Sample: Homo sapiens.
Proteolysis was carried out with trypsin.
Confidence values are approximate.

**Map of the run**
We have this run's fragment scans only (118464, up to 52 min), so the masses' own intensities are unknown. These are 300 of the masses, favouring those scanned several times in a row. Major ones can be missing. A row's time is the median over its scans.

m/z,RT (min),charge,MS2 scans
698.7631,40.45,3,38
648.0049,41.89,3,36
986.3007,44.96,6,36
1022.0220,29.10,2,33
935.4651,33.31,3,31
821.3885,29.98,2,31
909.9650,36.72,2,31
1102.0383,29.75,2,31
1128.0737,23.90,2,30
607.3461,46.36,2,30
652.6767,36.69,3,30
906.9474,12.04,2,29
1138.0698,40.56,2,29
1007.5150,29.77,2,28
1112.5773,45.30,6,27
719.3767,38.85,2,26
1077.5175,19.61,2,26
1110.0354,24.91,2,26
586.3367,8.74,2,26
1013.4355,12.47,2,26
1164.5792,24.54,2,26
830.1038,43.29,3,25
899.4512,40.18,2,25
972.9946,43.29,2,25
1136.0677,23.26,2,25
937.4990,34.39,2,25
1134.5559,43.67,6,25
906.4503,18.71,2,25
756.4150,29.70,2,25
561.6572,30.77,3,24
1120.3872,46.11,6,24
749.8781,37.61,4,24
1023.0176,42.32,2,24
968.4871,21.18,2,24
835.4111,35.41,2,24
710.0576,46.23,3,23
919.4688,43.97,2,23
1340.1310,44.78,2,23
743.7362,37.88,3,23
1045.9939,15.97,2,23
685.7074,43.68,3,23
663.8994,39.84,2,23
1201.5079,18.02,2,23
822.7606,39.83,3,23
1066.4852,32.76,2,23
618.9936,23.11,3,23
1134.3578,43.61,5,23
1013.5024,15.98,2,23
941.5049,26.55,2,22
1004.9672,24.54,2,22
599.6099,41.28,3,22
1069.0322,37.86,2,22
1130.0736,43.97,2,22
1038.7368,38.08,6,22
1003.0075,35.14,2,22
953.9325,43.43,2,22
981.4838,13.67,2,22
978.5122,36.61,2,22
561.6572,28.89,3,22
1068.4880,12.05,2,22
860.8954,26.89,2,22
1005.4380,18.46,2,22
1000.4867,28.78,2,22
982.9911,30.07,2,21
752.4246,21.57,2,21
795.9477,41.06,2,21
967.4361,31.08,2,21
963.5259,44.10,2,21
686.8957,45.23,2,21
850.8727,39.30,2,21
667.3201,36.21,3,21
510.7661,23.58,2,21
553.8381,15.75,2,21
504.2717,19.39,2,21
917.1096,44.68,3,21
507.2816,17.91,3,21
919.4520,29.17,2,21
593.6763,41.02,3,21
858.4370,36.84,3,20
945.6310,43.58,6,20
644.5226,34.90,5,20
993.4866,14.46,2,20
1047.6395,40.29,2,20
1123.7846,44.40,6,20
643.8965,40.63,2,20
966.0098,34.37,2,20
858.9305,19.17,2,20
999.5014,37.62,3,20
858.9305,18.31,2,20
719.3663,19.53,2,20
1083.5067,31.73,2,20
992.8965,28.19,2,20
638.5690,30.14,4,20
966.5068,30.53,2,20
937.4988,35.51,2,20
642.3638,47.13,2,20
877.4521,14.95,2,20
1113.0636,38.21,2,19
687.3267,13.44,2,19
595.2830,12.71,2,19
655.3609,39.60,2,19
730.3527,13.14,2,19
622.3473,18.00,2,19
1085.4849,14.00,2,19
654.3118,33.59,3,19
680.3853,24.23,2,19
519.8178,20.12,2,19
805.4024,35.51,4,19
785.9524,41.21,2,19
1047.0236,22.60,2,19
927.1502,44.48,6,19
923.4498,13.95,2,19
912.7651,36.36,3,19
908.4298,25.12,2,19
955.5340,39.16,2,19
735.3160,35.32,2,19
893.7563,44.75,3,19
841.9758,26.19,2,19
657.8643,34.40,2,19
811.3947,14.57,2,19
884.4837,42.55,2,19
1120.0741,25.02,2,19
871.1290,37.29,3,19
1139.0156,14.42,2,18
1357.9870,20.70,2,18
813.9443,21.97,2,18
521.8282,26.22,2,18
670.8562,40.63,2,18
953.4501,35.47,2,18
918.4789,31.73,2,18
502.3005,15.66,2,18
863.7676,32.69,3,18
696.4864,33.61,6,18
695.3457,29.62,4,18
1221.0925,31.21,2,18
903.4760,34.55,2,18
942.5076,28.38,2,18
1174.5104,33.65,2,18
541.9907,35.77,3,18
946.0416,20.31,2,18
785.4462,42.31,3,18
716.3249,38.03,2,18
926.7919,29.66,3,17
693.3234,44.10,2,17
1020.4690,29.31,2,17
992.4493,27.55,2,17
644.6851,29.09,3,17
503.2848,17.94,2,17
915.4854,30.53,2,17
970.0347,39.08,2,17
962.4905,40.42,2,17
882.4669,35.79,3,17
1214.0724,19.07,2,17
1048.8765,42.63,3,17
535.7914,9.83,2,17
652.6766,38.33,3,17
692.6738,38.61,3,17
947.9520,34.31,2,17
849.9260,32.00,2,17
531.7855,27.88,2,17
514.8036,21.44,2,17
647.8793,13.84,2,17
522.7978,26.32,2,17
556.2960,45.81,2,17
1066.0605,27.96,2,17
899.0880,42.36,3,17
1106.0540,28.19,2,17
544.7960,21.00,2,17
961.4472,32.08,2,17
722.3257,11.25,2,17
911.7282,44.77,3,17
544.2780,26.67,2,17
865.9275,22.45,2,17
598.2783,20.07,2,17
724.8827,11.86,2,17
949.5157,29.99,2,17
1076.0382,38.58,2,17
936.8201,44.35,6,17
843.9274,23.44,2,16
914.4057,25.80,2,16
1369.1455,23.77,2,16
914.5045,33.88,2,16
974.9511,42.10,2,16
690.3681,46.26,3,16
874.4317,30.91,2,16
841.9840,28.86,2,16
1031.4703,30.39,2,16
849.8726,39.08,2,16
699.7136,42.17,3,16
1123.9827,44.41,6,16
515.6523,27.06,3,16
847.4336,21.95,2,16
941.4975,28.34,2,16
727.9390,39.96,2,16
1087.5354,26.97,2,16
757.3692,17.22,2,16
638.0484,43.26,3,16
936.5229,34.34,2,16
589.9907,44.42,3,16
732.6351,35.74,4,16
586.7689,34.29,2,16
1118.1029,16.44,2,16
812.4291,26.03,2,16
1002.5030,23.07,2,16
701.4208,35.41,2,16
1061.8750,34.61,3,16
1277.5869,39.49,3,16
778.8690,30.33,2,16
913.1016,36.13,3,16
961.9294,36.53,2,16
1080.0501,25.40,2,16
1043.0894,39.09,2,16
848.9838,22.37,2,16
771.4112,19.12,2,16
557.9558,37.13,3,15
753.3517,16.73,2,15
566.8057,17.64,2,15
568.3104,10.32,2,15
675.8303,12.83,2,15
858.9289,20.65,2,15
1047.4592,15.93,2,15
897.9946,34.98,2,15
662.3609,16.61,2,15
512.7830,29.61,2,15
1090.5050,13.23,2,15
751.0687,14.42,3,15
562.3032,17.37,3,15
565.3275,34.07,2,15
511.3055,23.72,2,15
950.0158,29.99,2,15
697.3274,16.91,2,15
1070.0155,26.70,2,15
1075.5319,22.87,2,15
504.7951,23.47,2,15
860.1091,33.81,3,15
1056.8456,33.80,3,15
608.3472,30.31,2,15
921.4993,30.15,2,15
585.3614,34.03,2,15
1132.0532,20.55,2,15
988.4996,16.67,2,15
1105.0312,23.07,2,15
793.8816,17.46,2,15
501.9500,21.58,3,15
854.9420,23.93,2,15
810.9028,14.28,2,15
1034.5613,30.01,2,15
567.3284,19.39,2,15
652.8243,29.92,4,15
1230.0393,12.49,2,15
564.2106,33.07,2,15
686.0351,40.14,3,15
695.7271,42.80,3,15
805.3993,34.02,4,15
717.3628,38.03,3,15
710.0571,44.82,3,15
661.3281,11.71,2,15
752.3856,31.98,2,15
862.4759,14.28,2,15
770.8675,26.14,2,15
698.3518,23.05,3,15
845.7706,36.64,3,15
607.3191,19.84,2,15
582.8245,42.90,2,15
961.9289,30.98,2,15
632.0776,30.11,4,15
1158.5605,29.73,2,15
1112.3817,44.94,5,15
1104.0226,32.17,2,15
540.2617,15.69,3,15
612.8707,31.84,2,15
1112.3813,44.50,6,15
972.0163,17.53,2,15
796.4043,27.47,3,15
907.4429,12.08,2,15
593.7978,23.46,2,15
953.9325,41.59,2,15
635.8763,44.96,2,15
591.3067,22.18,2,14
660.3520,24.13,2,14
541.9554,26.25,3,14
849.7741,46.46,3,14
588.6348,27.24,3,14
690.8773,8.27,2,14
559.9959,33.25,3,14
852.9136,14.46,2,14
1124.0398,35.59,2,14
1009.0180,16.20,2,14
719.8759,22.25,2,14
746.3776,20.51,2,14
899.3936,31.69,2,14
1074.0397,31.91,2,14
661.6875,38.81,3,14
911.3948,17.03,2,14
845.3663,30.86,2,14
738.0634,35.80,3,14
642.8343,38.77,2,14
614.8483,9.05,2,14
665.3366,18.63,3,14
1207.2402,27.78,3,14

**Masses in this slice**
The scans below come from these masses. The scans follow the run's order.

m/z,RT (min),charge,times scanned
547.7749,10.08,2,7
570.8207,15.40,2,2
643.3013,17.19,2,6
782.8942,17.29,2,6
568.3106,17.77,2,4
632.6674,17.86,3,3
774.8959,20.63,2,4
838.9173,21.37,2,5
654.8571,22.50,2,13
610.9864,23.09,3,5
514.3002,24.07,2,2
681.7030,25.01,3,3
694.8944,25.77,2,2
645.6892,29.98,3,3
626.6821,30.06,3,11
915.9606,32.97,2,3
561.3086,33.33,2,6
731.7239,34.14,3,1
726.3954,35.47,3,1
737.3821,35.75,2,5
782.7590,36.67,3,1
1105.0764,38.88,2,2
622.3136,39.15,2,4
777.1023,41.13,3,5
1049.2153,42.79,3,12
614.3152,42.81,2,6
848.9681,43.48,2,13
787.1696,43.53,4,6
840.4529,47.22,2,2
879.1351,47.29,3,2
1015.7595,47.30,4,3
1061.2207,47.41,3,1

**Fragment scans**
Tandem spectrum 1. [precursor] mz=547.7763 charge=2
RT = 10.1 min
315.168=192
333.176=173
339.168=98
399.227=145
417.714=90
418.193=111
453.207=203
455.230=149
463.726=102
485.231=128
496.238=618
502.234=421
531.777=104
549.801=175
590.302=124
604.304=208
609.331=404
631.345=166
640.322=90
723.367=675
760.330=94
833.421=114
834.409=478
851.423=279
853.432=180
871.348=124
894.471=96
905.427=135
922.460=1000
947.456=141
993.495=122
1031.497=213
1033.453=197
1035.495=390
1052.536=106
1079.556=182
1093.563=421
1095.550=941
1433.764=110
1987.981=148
Assignment: TAAQNLYE(cam)K (tentative, 60%); TAAQNLYEK(cam) (doubtful, 10%)
Fragment assignments (top candidate):
315.17 → y2-H2O
333.18 → y2
496.24 → y3
723.37 → y5
851.42 → y6
905.43 → y7-NH3
922.46 → y7
993.50 → y8

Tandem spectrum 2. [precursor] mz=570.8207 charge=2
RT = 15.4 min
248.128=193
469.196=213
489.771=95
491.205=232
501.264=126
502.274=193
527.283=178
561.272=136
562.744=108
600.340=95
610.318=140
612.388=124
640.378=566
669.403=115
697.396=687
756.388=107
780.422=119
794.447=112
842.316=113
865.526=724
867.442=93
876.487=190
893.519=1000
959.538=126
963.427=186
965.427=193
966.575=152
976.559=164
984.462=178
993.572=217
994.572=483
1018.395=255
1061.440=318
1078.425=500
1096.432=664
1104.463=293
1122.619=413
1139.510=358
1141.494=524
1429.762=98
Assignment: LREQLGPVTQ (confident, 99%)
Fragment assignments:
248.13 → y2
501.26 → y5
640.38 → b5
669.40 → a6
697.40 → b6
794.45 → b7
865.53 → a8
876.49 → b8-NH3
893.52 → b8
966.58 → a9
976.56 → b9-H2O
994.57 → b9

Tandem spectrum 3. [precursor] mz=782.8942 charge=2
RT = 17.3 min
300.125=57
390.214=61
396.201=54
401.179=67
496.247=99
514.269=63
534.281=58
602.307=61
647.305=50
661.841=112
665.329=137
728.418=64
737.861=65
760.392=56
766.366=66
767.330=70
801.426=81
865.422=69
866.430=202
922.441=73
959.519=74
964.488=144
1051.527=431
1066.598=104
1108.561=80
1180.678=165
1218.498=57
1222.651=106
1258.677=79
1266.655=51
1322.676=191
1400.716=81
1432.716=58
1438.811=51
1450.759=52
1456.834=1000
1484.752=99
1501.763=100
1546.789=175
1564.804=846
Assignment: (cam)-GQGTLSVVTM(ox)YHAK (leaning, 75%)
Fragment assignments:
300.13 → b3
401.18 → b4
496.25 → b5-H2O
514.27 → b5
661.84 → y12^2
665.33 → b12-H2O^2
766.37 → y6
801.43 → y7-CH4SO
865.42 → y7
964.49 → y8
1051.53 → y9
1258.68 → y12-CH4SO
1322.68 → y12
1432.72 → y13-H2O
1450.76 → y13

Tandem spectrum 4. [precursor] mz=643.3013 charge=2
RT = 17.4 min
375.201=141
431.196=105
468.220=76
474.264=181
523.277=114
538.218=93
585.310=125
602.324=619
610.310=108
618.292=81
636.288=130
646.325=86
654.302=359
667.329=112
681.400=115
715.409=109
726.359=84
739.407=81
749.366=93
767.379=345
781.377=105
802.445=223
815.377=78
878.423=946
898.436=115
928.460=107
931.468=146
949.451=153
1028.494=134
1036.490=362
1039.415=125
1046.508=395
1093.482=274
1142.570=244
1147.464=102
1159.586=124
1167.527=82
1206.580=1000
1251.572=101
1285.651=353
Assignment: HTASAWLMSAPN (tentative, 60%)
Fragment assignments:
468.22 → b5
636.29 → b6-H2O
654.30 → b6
749.37 → b7-H2O
767.38 → b7
898.44 → b8

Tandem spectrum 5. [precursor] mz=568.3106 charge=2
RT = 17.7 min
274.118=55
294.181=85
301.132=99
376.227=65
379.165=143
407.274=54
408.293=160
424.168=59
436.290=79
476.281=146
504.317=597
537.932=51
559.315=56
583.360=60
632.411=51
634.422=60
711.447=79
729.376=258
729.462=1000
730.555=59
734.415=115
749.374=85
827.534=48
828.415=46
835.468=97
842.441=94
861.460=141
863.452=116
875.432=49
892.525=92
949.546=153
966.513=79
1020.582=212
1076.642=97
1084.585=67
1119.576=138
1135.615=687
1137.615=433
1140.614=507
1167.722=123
Assignment: DAGYPKPIFK (confident, 99%)
Fragment assignments:
294.18 → y2
436.29 → int(PKPI)
504.32 → y4
583.36 → int(PKPIF)
632.41 → y5
729.46 → y6
842.44 → b8
892.53 → y7
949.55 → y8
1020.58 → y9
1135.62 → precursor

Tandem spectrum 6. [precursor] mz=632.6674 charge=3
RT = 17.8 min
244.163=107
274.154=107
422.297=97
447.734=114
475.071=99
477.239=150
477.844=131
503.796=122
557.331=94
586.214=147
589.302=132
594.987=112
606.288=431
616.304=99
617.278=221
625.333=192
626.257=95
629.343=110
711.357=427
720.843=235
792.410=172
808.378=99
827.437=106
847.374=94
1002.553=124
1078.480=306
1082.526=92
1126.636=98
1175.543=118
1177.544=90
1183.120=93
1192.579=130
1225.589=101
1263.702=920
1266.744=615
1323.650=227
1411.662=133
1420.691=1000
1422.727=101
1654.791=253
Assignment: IKYAPISGGDHAEVDVPK (fairly confident, 90%)
Fragment assignments:
244.16 → y2
447.73 → y8^2
557.33 → y5
711.36 → b14-NH3^2
1323.65 → y13
1420.69 → y14
1654.79 → y16

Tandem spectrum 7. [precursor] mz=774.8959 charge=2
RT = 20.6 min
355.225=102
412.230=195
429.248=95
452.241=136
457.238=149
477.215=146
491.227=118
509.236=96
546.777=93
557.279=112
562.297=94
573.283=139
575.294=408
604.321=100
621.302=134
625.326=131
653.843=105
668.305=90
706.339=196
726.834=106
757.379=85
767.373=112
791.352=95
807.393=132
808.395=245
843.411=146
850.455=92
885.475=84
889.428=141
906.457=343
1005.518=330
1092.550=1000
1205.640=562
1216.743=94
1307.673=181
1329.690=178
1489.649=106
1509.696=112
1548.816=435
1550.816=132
Assignment: GQGTLSVVTMYH(cam)AK (leaning, 70%); GQGTLSVVTMYHAK(cam) (doubtful, 5%)
Fragment assignments (top candidate):
412.23 → y3
429.25 → a5
457.24 → b5
546.78 → y9^2
557.28 → y4-H2O
575.29 → y4
625.33 → b7-H2O
653.84 → y11^2
706.34 → y5
807.39 → y6
889.43 → y7-NH3
906.46 → y7
1005.52 → y8
1092.55 → y9
1205.64 → y10

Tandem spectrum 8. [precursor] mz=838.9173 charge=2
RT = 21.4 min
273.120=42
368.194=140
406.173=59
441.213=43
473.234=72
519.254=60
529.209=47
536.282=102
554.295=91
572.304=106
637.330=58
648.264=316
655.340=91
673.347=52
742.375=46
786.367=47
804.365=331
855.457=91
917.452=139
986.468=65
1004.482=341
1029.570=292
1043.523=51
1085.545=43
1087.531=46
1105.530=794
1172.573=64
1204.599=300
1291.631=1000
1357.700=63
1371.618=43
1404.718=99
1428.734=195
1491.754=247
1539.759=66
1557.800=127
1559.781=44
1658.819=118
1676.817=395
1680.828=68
Assignment: GQSISVTSIRPC(cam)AAET (confident, 99%)
Fragment assignments:
273.12 → b3
368.19 → b4-H2O
473.23 → b5
529.21 → int(PC(cam)AAE)
554.30 → b6-H2O
572.30 → b6
648.26 → y6
655.34 → b7-H2O
673.35 → b7
742.38 → b8-H2O
786.37 → y7-H2O
804.37 → y7
855.46 → b9-H2O
917.45 → y8
986.47 → y9-H2O
1004.48 → y9
1029.57 → b10
1087.53 → y10-H2O
1105.53 → y10
1204.60 → y11
1291.63 → y12
1357.70 → b13
1404.72 → y13
1428.73 → b14
1491.75 → y14
1539.76 → b15-H2O
1676.82 → precursor

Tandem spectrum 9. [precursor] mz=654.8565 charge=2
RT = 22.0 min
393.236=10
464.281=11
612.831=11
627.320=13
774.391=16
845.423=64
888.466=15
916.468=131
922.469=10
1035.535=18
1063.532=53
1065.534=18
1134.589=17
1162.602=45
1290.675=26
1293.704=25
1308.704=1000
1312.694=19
Assignment: RQPSSAFAAFVK (confident, 99%)
Fragment assignments:
464.28 → y4
627.32 → b6
774.39 → b7
845.42 → b8
888.47 → a9
916.47 → b9
1035.54 → a10
1063.53 → b10
1134.59 → y11-H2O
1162.60 → b11
1308.70 → precursor

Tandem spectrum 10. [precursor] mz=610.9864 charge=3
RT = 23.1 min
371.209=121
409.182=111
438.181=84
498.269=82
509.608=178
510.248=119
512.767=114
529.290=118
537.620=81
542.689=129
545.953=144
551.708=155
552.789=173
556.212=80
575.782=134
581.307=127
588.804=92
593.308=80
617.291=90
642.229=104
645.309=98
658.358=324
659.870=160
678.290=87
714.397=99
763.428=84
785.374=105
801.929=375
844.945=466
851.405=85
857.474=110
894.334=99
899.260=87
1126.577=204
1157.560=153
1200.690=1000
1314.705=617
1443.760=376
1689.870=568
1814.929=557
Assignment: unidentified

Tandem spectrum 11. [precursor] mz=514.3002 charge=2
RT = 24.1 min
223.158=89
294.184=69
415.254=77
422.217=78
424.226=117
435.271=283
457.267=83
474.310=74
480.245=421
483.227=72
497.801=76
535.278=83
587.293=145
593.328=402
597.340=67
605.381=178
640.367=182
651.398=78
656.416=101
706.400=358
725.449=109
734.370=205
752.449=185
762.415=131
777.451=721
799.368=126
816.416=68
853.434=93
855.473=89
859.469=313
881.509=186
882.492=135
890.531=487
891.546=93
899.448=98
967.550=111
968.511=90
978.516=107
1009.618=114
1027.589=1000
Assignment: HIALLGFEK (confident, 99%)
Fragment assignments:
223.16 → a2
294.18 → b6-H2O^2
435.27 → b4
480.25 → y4
593.33 → y5
605.38 → b6
752.45 → b7
777.45 → y7
890.53 → y8
1027.59 → precursor

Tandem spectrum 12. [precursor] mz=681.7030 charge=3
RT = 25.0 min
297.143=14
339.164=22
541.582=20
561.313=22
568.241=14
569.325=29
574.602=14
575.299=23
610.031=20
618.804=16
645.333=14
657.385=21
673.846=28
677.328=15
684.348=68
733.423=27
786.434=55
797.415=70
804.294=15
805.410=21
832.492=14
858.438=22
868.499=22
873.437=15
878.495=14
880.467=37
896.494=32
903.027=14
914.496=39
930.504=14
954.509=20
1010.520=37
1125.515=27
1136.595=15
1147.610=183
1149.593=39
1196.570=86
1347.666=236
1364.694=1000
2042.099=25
Assignment: M(ox)KPVPDLVPGN(deam)FKSQLQK (doubtful, 35%); M(ox)KPVPDLVPGNFKSQLQ(deam)K (doubtful, 10%); M(ox)KPVPDLVPGNFKSQ(deam)LQK (doubtful, 10%); MKP(ox)VPDLVPGN(deam)FKSQLQK (doubtful, 5%)
Fragment assignments (top candidate):
684.35 → b6
733.42 → b7-CH4SO
786.43 → y14^2
797.42 → b7
832.49 → b8-CH4SO
868.50 → a8
878.50 → y7
896.49 → b8
1147.61 → y10

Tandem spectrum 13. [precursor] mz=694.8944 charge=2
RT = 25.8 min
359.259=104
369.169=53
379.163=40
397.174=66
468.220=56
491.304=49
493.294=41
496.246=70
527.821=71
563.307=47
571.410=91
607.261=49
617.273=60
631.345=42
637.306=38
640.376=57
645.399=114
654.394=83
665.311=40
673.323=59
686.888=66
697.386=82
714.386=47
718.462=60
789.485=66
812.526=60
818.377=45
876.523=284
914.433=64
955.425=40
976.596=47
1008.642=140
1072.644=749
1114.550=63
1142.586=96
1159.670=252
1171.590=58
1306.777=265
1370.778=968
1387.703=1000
Assignment: QTSPVSAM(ox)LVLVK (confident, 99%)
Fragment assignments:
359.26 → y3
397.17 → b4-NH3
496.25 → b5-NH3
527.82 → y10-H2O^2
571.41 → y5
718.46 → y6
789.49 → y7
812.53 → y8-CH4SO
818.38 → b8
876.52 → y8
914.43 → b9-NH3
1008.64 → y10-CH4SO
1072.64 → y10
1159.67 → y11

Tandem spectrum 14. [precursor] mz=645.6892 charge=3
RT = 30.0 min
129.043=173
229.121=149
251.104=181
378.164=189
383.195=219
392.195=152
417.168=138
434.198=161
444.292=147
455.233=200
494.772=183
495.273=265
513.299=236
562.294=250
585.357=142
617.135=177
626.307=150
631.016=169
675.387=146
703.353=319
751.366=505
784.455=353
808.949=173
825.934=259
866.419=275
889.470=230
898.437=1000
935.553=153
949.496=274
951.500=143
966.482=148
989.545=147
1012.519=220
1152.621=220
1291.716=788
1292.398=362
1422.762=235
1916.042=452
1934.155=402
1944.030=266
Assignment: (cam)-VKDLATVYVDVLKDSGR (tentative, 45%); VK(cam)DLATVYVDVLKDSGR (doubtful, 25%)
Fragment assignments (top candidate):
378.16 → int(YVD)
383.20 → b3-NH3
417.17 → y4-NH3
434.20 → y4
494.77 → y9^2
513.30 → b4
562.29 → y5
675.39 → y6
784.46 → b7
808.95 → b14^2
825.93 → y15^2
889.47 → y8
1422.76 → y13

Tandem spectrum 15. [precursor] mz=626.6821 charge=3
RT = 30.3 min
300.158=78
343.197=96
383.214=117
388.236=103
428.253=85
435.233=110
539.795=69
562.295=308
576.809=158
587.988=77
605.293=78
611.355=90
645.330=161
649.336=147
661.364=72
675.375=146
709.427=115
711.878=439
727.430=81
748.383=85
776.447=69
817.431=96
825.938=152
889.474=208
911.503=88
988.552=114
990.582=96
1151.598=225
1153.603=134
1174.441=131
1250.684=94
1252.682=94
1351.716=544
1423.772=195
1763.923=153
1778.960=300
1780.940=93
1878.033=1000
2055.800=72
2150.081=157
Assignment: VKDLATVYVDVLKDSGR (confident, 99%)
Fragment assignments:
343.20 → b3
562.30 → y5
675.38 → y6
709.43 → b7-H2O
711.88 → y13^2
727.43 → b7
817.43 → y15-NH3^2
825.94 → y15^2
889.47 → y8
988.55 → y9
1151.60 → y10
1250.68 → y11
1351.72 → y12
1778.96 → y16
1878.03 → precursor

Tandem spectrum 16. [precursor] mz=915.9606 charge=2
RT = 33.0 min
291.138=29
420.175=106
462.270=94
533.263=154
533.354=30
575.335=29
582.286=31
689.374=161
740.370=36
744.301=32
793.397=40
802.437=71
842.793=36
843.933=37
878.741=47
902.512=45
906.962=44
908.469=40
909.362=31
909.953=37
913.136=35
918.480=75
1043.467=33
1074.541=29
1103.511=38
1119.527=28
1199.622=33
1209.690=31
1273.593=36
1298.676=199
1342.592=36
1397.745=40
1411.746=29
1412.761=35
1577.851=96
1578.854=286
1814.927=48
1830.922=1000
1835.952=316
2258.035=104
Assignment: unassigned

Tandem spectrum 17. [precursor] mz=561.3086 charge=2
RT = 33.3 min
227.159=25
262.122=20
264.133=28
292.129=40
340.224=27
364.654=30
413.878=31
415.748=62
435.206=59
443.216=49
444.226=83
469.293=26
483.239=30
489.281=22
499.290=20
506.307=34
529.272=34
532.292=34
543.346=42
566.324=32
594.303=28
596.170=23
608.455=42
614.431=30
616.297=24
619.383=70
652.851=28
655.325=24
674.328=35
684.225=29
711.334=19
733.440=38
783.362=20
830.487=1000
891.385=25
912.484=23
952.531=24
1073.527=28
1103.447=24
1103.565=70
Assignment: (cam)-SFPNLAFIR (leaning, 70%)
Fragment assignments:
264.13 → a2
292.13 → b2
415.75 → y7^2
489.28 → y8^2
506.31 → y4
733.44 → y6
830.49 → y7

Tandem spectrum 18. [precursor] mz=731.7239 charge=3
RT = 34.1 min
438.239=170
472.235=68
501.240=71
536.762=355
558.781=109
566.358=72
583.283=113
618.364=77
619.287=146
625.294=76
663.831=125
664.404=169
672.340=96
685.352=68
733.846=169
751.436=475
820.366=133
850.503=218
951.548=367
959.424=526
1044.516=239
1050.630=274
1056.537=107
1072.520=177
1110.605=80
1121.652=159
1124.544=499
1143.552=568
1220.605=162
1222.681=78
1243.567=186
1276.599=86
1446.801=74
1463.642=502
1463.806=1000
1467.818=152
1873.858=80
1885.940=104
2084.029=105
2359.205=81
Assignment: SM(ox)VREPGEGLAVTVSLIGAYK (fairly confident, 90%)
Fragment assignments:
438.24 → y4
472.24 → b4-H2O
536.76 → b10^2
619.29 → b5
663.83 → b13-NH3^2
664.40 → y6
672.34 → b13^2
751.44 → y7
850.50 → y8
951.55 → y9
959.42 → b9
1044.52 → a10
1050.63 → y10
1072.52 → b10
1121.65 → y11
1143.55 → b11

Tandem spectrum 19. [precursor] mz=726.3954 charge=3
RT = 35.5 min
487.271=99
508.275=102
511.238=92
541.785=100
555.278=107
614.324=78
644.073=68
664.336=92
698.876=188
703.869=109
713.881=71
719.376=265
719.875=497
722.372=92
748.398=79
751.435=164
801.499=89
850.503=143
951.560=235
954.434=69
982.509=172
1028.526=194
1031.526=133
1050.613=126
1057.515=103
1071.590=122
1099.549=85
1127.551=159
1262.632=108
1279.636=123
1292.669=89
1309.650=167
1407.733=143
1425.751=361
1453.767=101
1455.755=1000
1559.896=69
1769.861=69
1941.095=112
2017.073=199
Against scan 18, the neutral mass is about 15.99 Da lighter. The peaks in common include scan 18's y7, y8, y9 and y10. Moved by the same mass, divided by the ion's charge: that scan's b11 to 1127.55, b13^2 to 664.34.
Assignment: SMVREPGEGLAVTVSLIGAYK (tentative, 60%)
Fragment assignments:
555.28 → b11-H2O^2
664.34 → b13^2
751.44 → y7
850.50 → y8
951.56 → y9
1050.61 → y10
1099.55 → a11
1127.55 → b11
1309.65 → b13-H2O
1941.10 → y19-H2O

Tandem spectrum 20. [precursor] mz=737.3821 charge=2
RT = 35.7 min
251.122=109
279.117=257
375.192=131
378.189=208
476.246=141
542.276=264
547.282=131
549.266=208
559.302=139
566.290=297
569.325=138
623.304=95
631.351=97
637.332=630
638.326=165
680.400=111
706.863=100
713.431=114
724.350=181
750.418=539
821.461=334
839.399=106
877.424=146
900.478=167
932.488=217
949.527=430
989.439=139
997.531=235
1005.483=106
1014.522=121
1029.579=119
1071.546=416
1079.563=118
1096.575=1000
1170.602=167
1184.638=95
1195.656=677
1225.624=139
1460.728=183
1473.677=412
Assignment: FMVFQALAQYQK (confident, 99%)
Fragment assignments:
251.12 → a2
279.12 → b2
378.19 → b3
549.27 → y4-NH3
566.29 → y4
637.33 → y5
724.35 → b6
750.42 → y6
821.46 → y7
932.49 → y8-NH3
949.53 → y8
1079.56 → y9-NH3
1096.58 → y9
1195.66 → y10

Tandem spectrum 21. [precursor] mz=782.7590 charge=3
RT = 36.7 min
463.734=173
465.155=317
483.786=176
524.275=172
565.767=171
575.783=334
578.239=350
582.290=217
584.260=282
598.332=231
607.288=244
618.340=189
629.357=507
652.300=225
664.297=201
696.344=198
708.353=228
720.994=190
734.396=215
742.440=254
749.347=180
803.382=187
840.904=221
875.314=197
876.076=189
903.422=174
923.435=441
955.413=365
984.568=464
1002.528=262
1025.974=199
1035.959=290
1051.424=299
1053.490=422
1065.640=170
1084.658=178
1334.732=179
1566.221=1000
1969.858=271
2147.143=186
Assignment: KVTFN(deam)GLNQM(ox)IVIELGTNPLK (tentative, 45%); KVTFNGLN(deam)QM(ox)IVIELGTNPLK (doubtful, 10%)
Fragment assignments (top candidate):
483.79 → y9-H2O^2
575.78 → b10^2
629.36 → y6
742.44 → y7
984.57 → y9
1065.64 → y10-H2O

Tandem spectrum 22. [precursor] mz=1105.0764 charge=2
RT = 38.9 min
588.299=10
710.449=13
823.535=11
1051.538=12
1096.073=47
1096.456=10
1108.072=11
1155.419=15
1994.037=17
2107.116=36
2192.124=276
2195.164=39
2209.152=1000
Assignment: QLNLKLLDNWDSVTSTFSK (tentative, 60%)
Fragment assignments:
710.45 → b6
823.54 → b7
1096.07 → precursor-H2O^2
2209.15 → precursor

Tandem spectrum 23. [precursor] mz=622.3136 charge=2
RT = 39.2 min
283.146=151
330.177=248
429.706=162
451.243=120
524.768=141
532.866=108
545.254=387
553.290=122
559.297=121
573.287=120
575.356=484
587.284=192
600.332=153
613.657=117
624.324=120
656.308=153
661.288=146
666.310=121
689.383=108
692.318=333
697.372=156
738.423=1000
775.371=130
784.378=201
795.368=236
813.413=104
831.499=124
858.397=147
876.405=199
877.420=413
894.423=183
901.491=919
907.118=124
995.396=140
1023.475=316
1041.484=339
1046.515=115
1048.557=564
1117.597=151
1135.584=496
Assignment: M(ox)HIFFTTFAL (doubtful, 35%); MH(ox)IFFTTFAL (doubtful, 5%)
Fragment assignments (top candidate):
545.25 → b4
692.32 → b5
775.37 → b6-H2O
876.41 → b7-H2O
894.42 → b7
1023.48 → b8-H2O
1041.48 → b8

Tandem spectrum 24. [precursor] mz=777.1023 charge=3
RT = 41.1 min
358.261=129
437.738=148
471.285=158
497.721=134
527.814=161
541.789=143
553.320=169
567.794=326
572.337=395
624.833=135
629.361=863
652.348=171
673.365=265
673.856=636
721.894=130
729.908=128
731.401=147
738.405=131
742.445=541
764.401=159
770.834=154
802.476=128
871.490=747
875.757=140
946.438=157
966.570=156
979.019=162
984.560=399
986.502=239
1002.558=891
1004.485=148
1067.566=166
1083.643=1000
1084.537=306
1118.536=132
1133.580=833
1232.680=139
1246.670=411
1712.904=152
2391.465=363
Assignment: KVTFNGLNQMIVIELGTNPLK (fairly confident, 90%)
Fragment assignments:
437.74 → b8^2
471.29 → y4
572.34 → y5
629.36 → y6
673.37 → b12^2
729.91 → b13^2
742.45 → y7
871.49 → y8
966.57 → y9-H2O
984.56 → y9
1083.64 → y10
1133.58 → b10
1246.67 → b11

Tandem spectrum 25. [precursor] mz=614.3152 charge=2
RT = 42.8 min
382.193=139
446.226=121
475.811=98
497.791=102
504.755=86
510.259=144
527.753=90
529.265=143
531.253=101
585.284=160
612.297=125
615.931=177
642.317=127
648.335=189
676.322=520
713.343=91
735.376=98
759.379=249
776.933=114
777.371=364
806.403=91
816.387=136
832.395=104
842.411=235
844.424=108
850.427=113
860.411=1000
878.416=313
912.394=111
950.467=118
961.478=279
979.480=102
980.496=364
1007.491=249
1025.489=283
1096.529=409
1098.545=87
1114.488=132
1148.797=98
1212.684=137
Assignment: MHIFFTTFAL (confident, 99%)
Fragment assignments:
382.19 → b3
529.27 → b4
648.34 → a5
676.32 → b5
759.38 → b6-H2O
777.37 → b6
850.43 → a7
860.41 → b7-H2O
878.42 → b7
1007.49 → b8-H2O
1025.49 → b8
1096.53 → b9

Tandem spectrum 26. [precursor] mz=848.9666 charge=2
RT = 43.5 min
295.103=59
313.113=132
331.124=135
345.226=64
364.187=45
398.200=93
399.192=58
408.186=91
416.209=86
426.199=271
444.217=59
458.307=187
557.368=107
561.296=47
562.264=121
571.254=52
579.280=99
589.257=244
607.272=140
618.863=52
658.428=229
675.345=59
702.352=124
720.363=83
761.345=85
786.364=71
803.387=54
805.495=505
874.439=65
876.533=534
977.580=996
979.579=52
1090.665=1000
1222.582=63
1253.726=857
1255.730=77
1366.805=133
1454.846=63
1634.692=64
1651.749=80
Assignment: ENSLYLTAFTVIGIR (confident, 99%)
Fragment assignments:
313.11 → b3-H2O
331.12 → b3
345.23 → y3
364.19 → int(SLY)
426.20 → b4-H2O
444.22 → b4
458.31 → y4
557.37 → y5
579.28 → a5
589.26 → b5-H2O
607.27 → b5
618.86 → y11-NH3^2
658.43 → y6
702.35 → b6-H2O
720.36 → b6
803.39 → b7-H2O
805.50 → y7
874.44 → b8-H2O
876.53 → y8
977.58 → y9
1090.67 → y10
1222.58 → b11-NH3
1253.73 → y11
1366.81 → y12

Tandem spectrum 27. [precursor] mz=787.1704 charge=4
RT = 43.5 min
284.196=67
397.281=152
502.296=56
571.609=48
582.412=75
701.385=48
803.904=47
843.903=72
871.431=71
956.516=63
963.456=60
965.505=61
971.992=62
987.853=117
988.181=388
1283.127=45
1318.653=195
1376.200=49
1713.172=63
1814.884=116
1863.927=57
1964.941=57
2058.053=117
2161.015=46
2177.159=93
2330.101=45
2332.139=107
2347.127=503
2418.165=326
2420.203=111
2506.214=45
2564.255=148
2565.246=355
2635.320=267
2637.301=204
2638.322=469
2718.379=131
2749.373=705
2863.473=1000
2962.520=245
Assignment: ALVLIAFAQYLQQC(cam)PFEDHVKLVNEVT (fairly confident, 90%)
Fragment assignments:
284.20 → b3
397.28 → b4
843.90 → y14^2
963.46 → y16-NH3^2
987.85 → y25^3
988.18 → y25^3 M+1
1283.13 → y21^2
1318.65 → y22^2
1814.88 → y15
2330.10 → y19-NH3
2347.13 → y19
2418.17 → y20
2565.25 → y21
2749.37 → y23

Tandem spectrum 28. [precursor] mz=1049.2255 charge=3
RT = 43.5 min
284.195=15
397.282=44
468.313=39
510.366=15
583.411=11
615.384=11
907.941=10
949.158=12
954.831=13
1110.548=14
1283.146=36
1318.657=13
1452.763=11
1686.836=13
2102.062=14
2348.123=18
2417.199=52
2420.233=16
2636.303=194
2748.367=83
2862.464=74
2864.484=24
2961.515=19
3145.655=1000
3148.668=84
Same neutral mass as scan 27, at another charge and at about the same time. Shared peaks include scan 27's b3, b4, y21^2 and y22^2.
Assignment: ALVLIAFAQYLQQC(cam)PFEDHVKLVNEVT (fairly confident, 90%)
Fragment assignments:
284.20 → b3
397.28 → b4
510.37 → b5
907.94 → y15^2
954.83 → y24^3
1283.15 → y21^2
1318.66 → y22^2
1686.84 → y14
2636.30 → y22
2862.46 → y24
2961.52 → y25
3145.66 → precursor

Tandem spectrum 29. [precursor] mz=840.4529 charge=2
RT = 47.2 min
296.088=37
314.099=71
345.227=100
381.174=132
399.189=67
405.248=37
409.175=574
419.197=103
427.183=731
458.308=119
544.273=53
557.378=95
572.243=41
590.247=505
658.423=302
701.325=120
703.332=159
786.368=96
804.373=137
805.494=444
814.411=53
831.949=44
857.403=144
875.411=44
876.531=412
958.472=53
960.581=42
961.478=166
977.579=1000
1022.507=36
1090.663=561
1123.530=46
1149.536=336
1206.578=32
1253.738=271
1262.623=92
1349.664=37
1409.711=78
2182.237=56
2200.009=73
Relative to scan 26, this peptide measures about 17.03 Da lighter. Shared peaks include scan 26's y4, y5, y6, y7, y8, y9, y10 and y11. Moved by the same mass: that scan's b3 to 314.10, b4 to 427.18, b5 to 590.25, b6 to 703.33.
Assignment: EN(-nh3)SLYLTAFTVIGIR (leaning, 70%)
Fragment assignments:
296.09 → b3-H2O
314.10 → b3
345.23 → y3
399.19 → a4
409.18 → b4-H2O
427.18 → b4
458.31 → y4
557.38 → y5
590.25 → b5
658.42 → y6
703.33 → b6
786.37 → b7-H2O
804.37 → b7
805.49 → y7
831.95 → precursor-NH3^2
857.40 → b8-H2O
875.41 → b8
876.53 → y8
977.58 → y9
1090.66 → y10
1123.53 → b10
1253.74 → y11

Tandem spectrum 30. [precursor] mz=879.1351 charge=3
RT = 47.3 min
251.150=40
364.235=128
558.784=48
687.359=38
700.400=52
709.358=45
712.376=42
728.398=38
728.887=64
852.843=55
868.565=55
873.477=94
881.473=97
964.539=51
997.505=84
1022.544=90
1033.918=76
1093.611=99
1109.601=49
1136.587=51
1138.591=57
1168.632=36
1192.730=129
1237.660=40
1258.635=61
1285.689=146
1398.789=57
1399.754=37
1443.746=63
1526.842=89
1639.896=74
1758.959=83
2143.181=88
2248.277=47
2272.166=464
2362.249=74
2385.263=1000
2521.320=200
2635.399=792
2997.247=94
Assignment: unassigned

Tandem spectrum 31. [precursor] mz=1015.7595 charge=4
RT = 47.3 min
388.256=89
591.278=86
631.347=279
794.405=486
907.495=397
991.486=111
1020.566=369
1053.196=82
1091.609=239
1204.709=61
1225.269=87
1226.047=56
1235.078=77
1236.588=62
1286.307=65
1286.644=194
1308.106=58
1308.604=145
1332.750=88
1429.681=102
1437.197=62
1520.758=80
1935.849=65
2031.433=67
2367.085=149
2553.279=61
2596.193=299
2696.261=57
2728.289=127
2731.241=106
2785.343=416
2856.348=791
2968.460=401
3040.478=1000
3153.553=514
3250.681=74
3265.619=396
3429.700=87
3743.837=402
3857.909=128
Assignment: not identified

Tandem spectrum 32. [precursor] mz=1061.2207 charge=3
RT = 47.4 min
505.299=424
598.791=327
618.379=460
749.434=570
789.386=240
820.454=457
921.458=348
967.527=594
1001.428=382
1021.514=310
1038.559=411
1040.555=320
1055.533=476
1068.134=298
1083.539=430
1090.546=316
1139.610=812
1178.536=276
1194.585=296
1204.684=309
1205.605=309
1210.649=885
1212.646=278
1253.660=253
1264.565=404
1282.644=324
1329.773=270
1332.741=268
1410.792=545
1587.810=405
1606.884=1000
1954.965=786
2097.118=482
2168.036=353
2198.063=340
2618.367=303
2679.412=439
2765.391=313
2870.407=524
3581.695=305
Assignment: QLAHQSNSTNIFFSPVSIATAFAMLSLGTK (fairly confident, 90%)
Fragment assignments:
505.30 → y5
618.38 → y6
749.43 → y7
820.45 → y8
921.46 → b17-NH3^2
967.53 → y9
1038.56 → y10
1055.53 → precursor-NH3^3
1139.61 → y11
1194.59 → b11
1210.65 → y12
1282.64 → b24^2
1410.79 → y14
1606.88 → y16
1954.97 → b18-NH3
2198.06 → b21-NH3

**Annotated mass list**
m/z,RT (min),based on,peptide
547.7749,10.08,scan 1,TAAQNLYE(cam)K (uncertain)
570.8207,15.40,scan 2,LREQLGPVTQ
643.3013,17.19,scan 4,HTASAWLMSAPN (uncertain)
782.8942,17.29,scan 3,(cam)-GQGTLSVVTM(ox)YHAK (uncertain)
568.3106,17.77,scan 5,DAGYPKPIFK
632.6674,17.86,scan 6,IKYAPISGGDHAEVDVPK
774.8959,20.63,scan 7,GQGTLSVVTMYH(cam)AK (uncertain)
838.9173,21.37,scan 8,GQSISVTSIRPC(cam)AAET
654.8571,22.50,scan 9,RQPSSAFAAFVK
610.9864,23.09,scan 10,unknown
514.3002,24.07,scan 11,HIALLGFEK
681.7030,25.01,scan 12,M(ox)KPVPDLVPGN(deam)FKSQLQK (only a guess)
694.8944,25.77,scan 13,QTSPVSAM(ox)LVLVK
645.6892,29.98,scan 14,(cam)-VKDLATVYVDVLKDSGR (only a guess)
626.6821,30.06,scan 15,VKDLATVYVDVLKDSGR
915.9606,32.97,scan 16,unknown
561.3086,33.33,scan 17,(cam)-SFPNLAFIR (uncertain)
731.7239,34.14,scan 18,SM(ox)VREPGEGLAVTVSLIGAYK
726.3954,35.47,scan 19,SMVREPGEGLAVTVSLIGAYK (uncertain)
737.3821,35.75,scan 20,FMVFQALAQYQK
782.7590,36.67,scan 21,KVTFN(deam)GLNQM(ox)IVIELGTNPLK (only a guess)
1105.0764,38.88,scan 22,QLNLKLLDNWDSVTSTFSK (uncertain)
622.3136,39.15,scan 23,M(ox)HIFFTTFAL (only a guess)
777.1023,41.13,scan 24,KVTFNGLNQMIVIELGTNPLK
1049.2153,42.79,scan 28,ALVLIAFAQYLQQC(cam)PFEDHVKLVNEVT
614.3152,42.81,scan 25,MHIFFTTFAL
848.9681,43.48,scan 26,ENSLYLTAFTVIGIR
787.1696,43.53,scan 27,ALVLIAFAQYLQQC(cam)PFEDHVKLVNEVT
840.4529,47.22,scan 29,EN(-nh3)SLYLTAFTVIGIR (uncertain)
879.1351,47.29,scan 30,unknown
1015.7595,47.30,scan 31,unknown
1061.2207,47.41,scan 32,QLAHQSNSTNIFFSPVSIATAFAMLSLGTK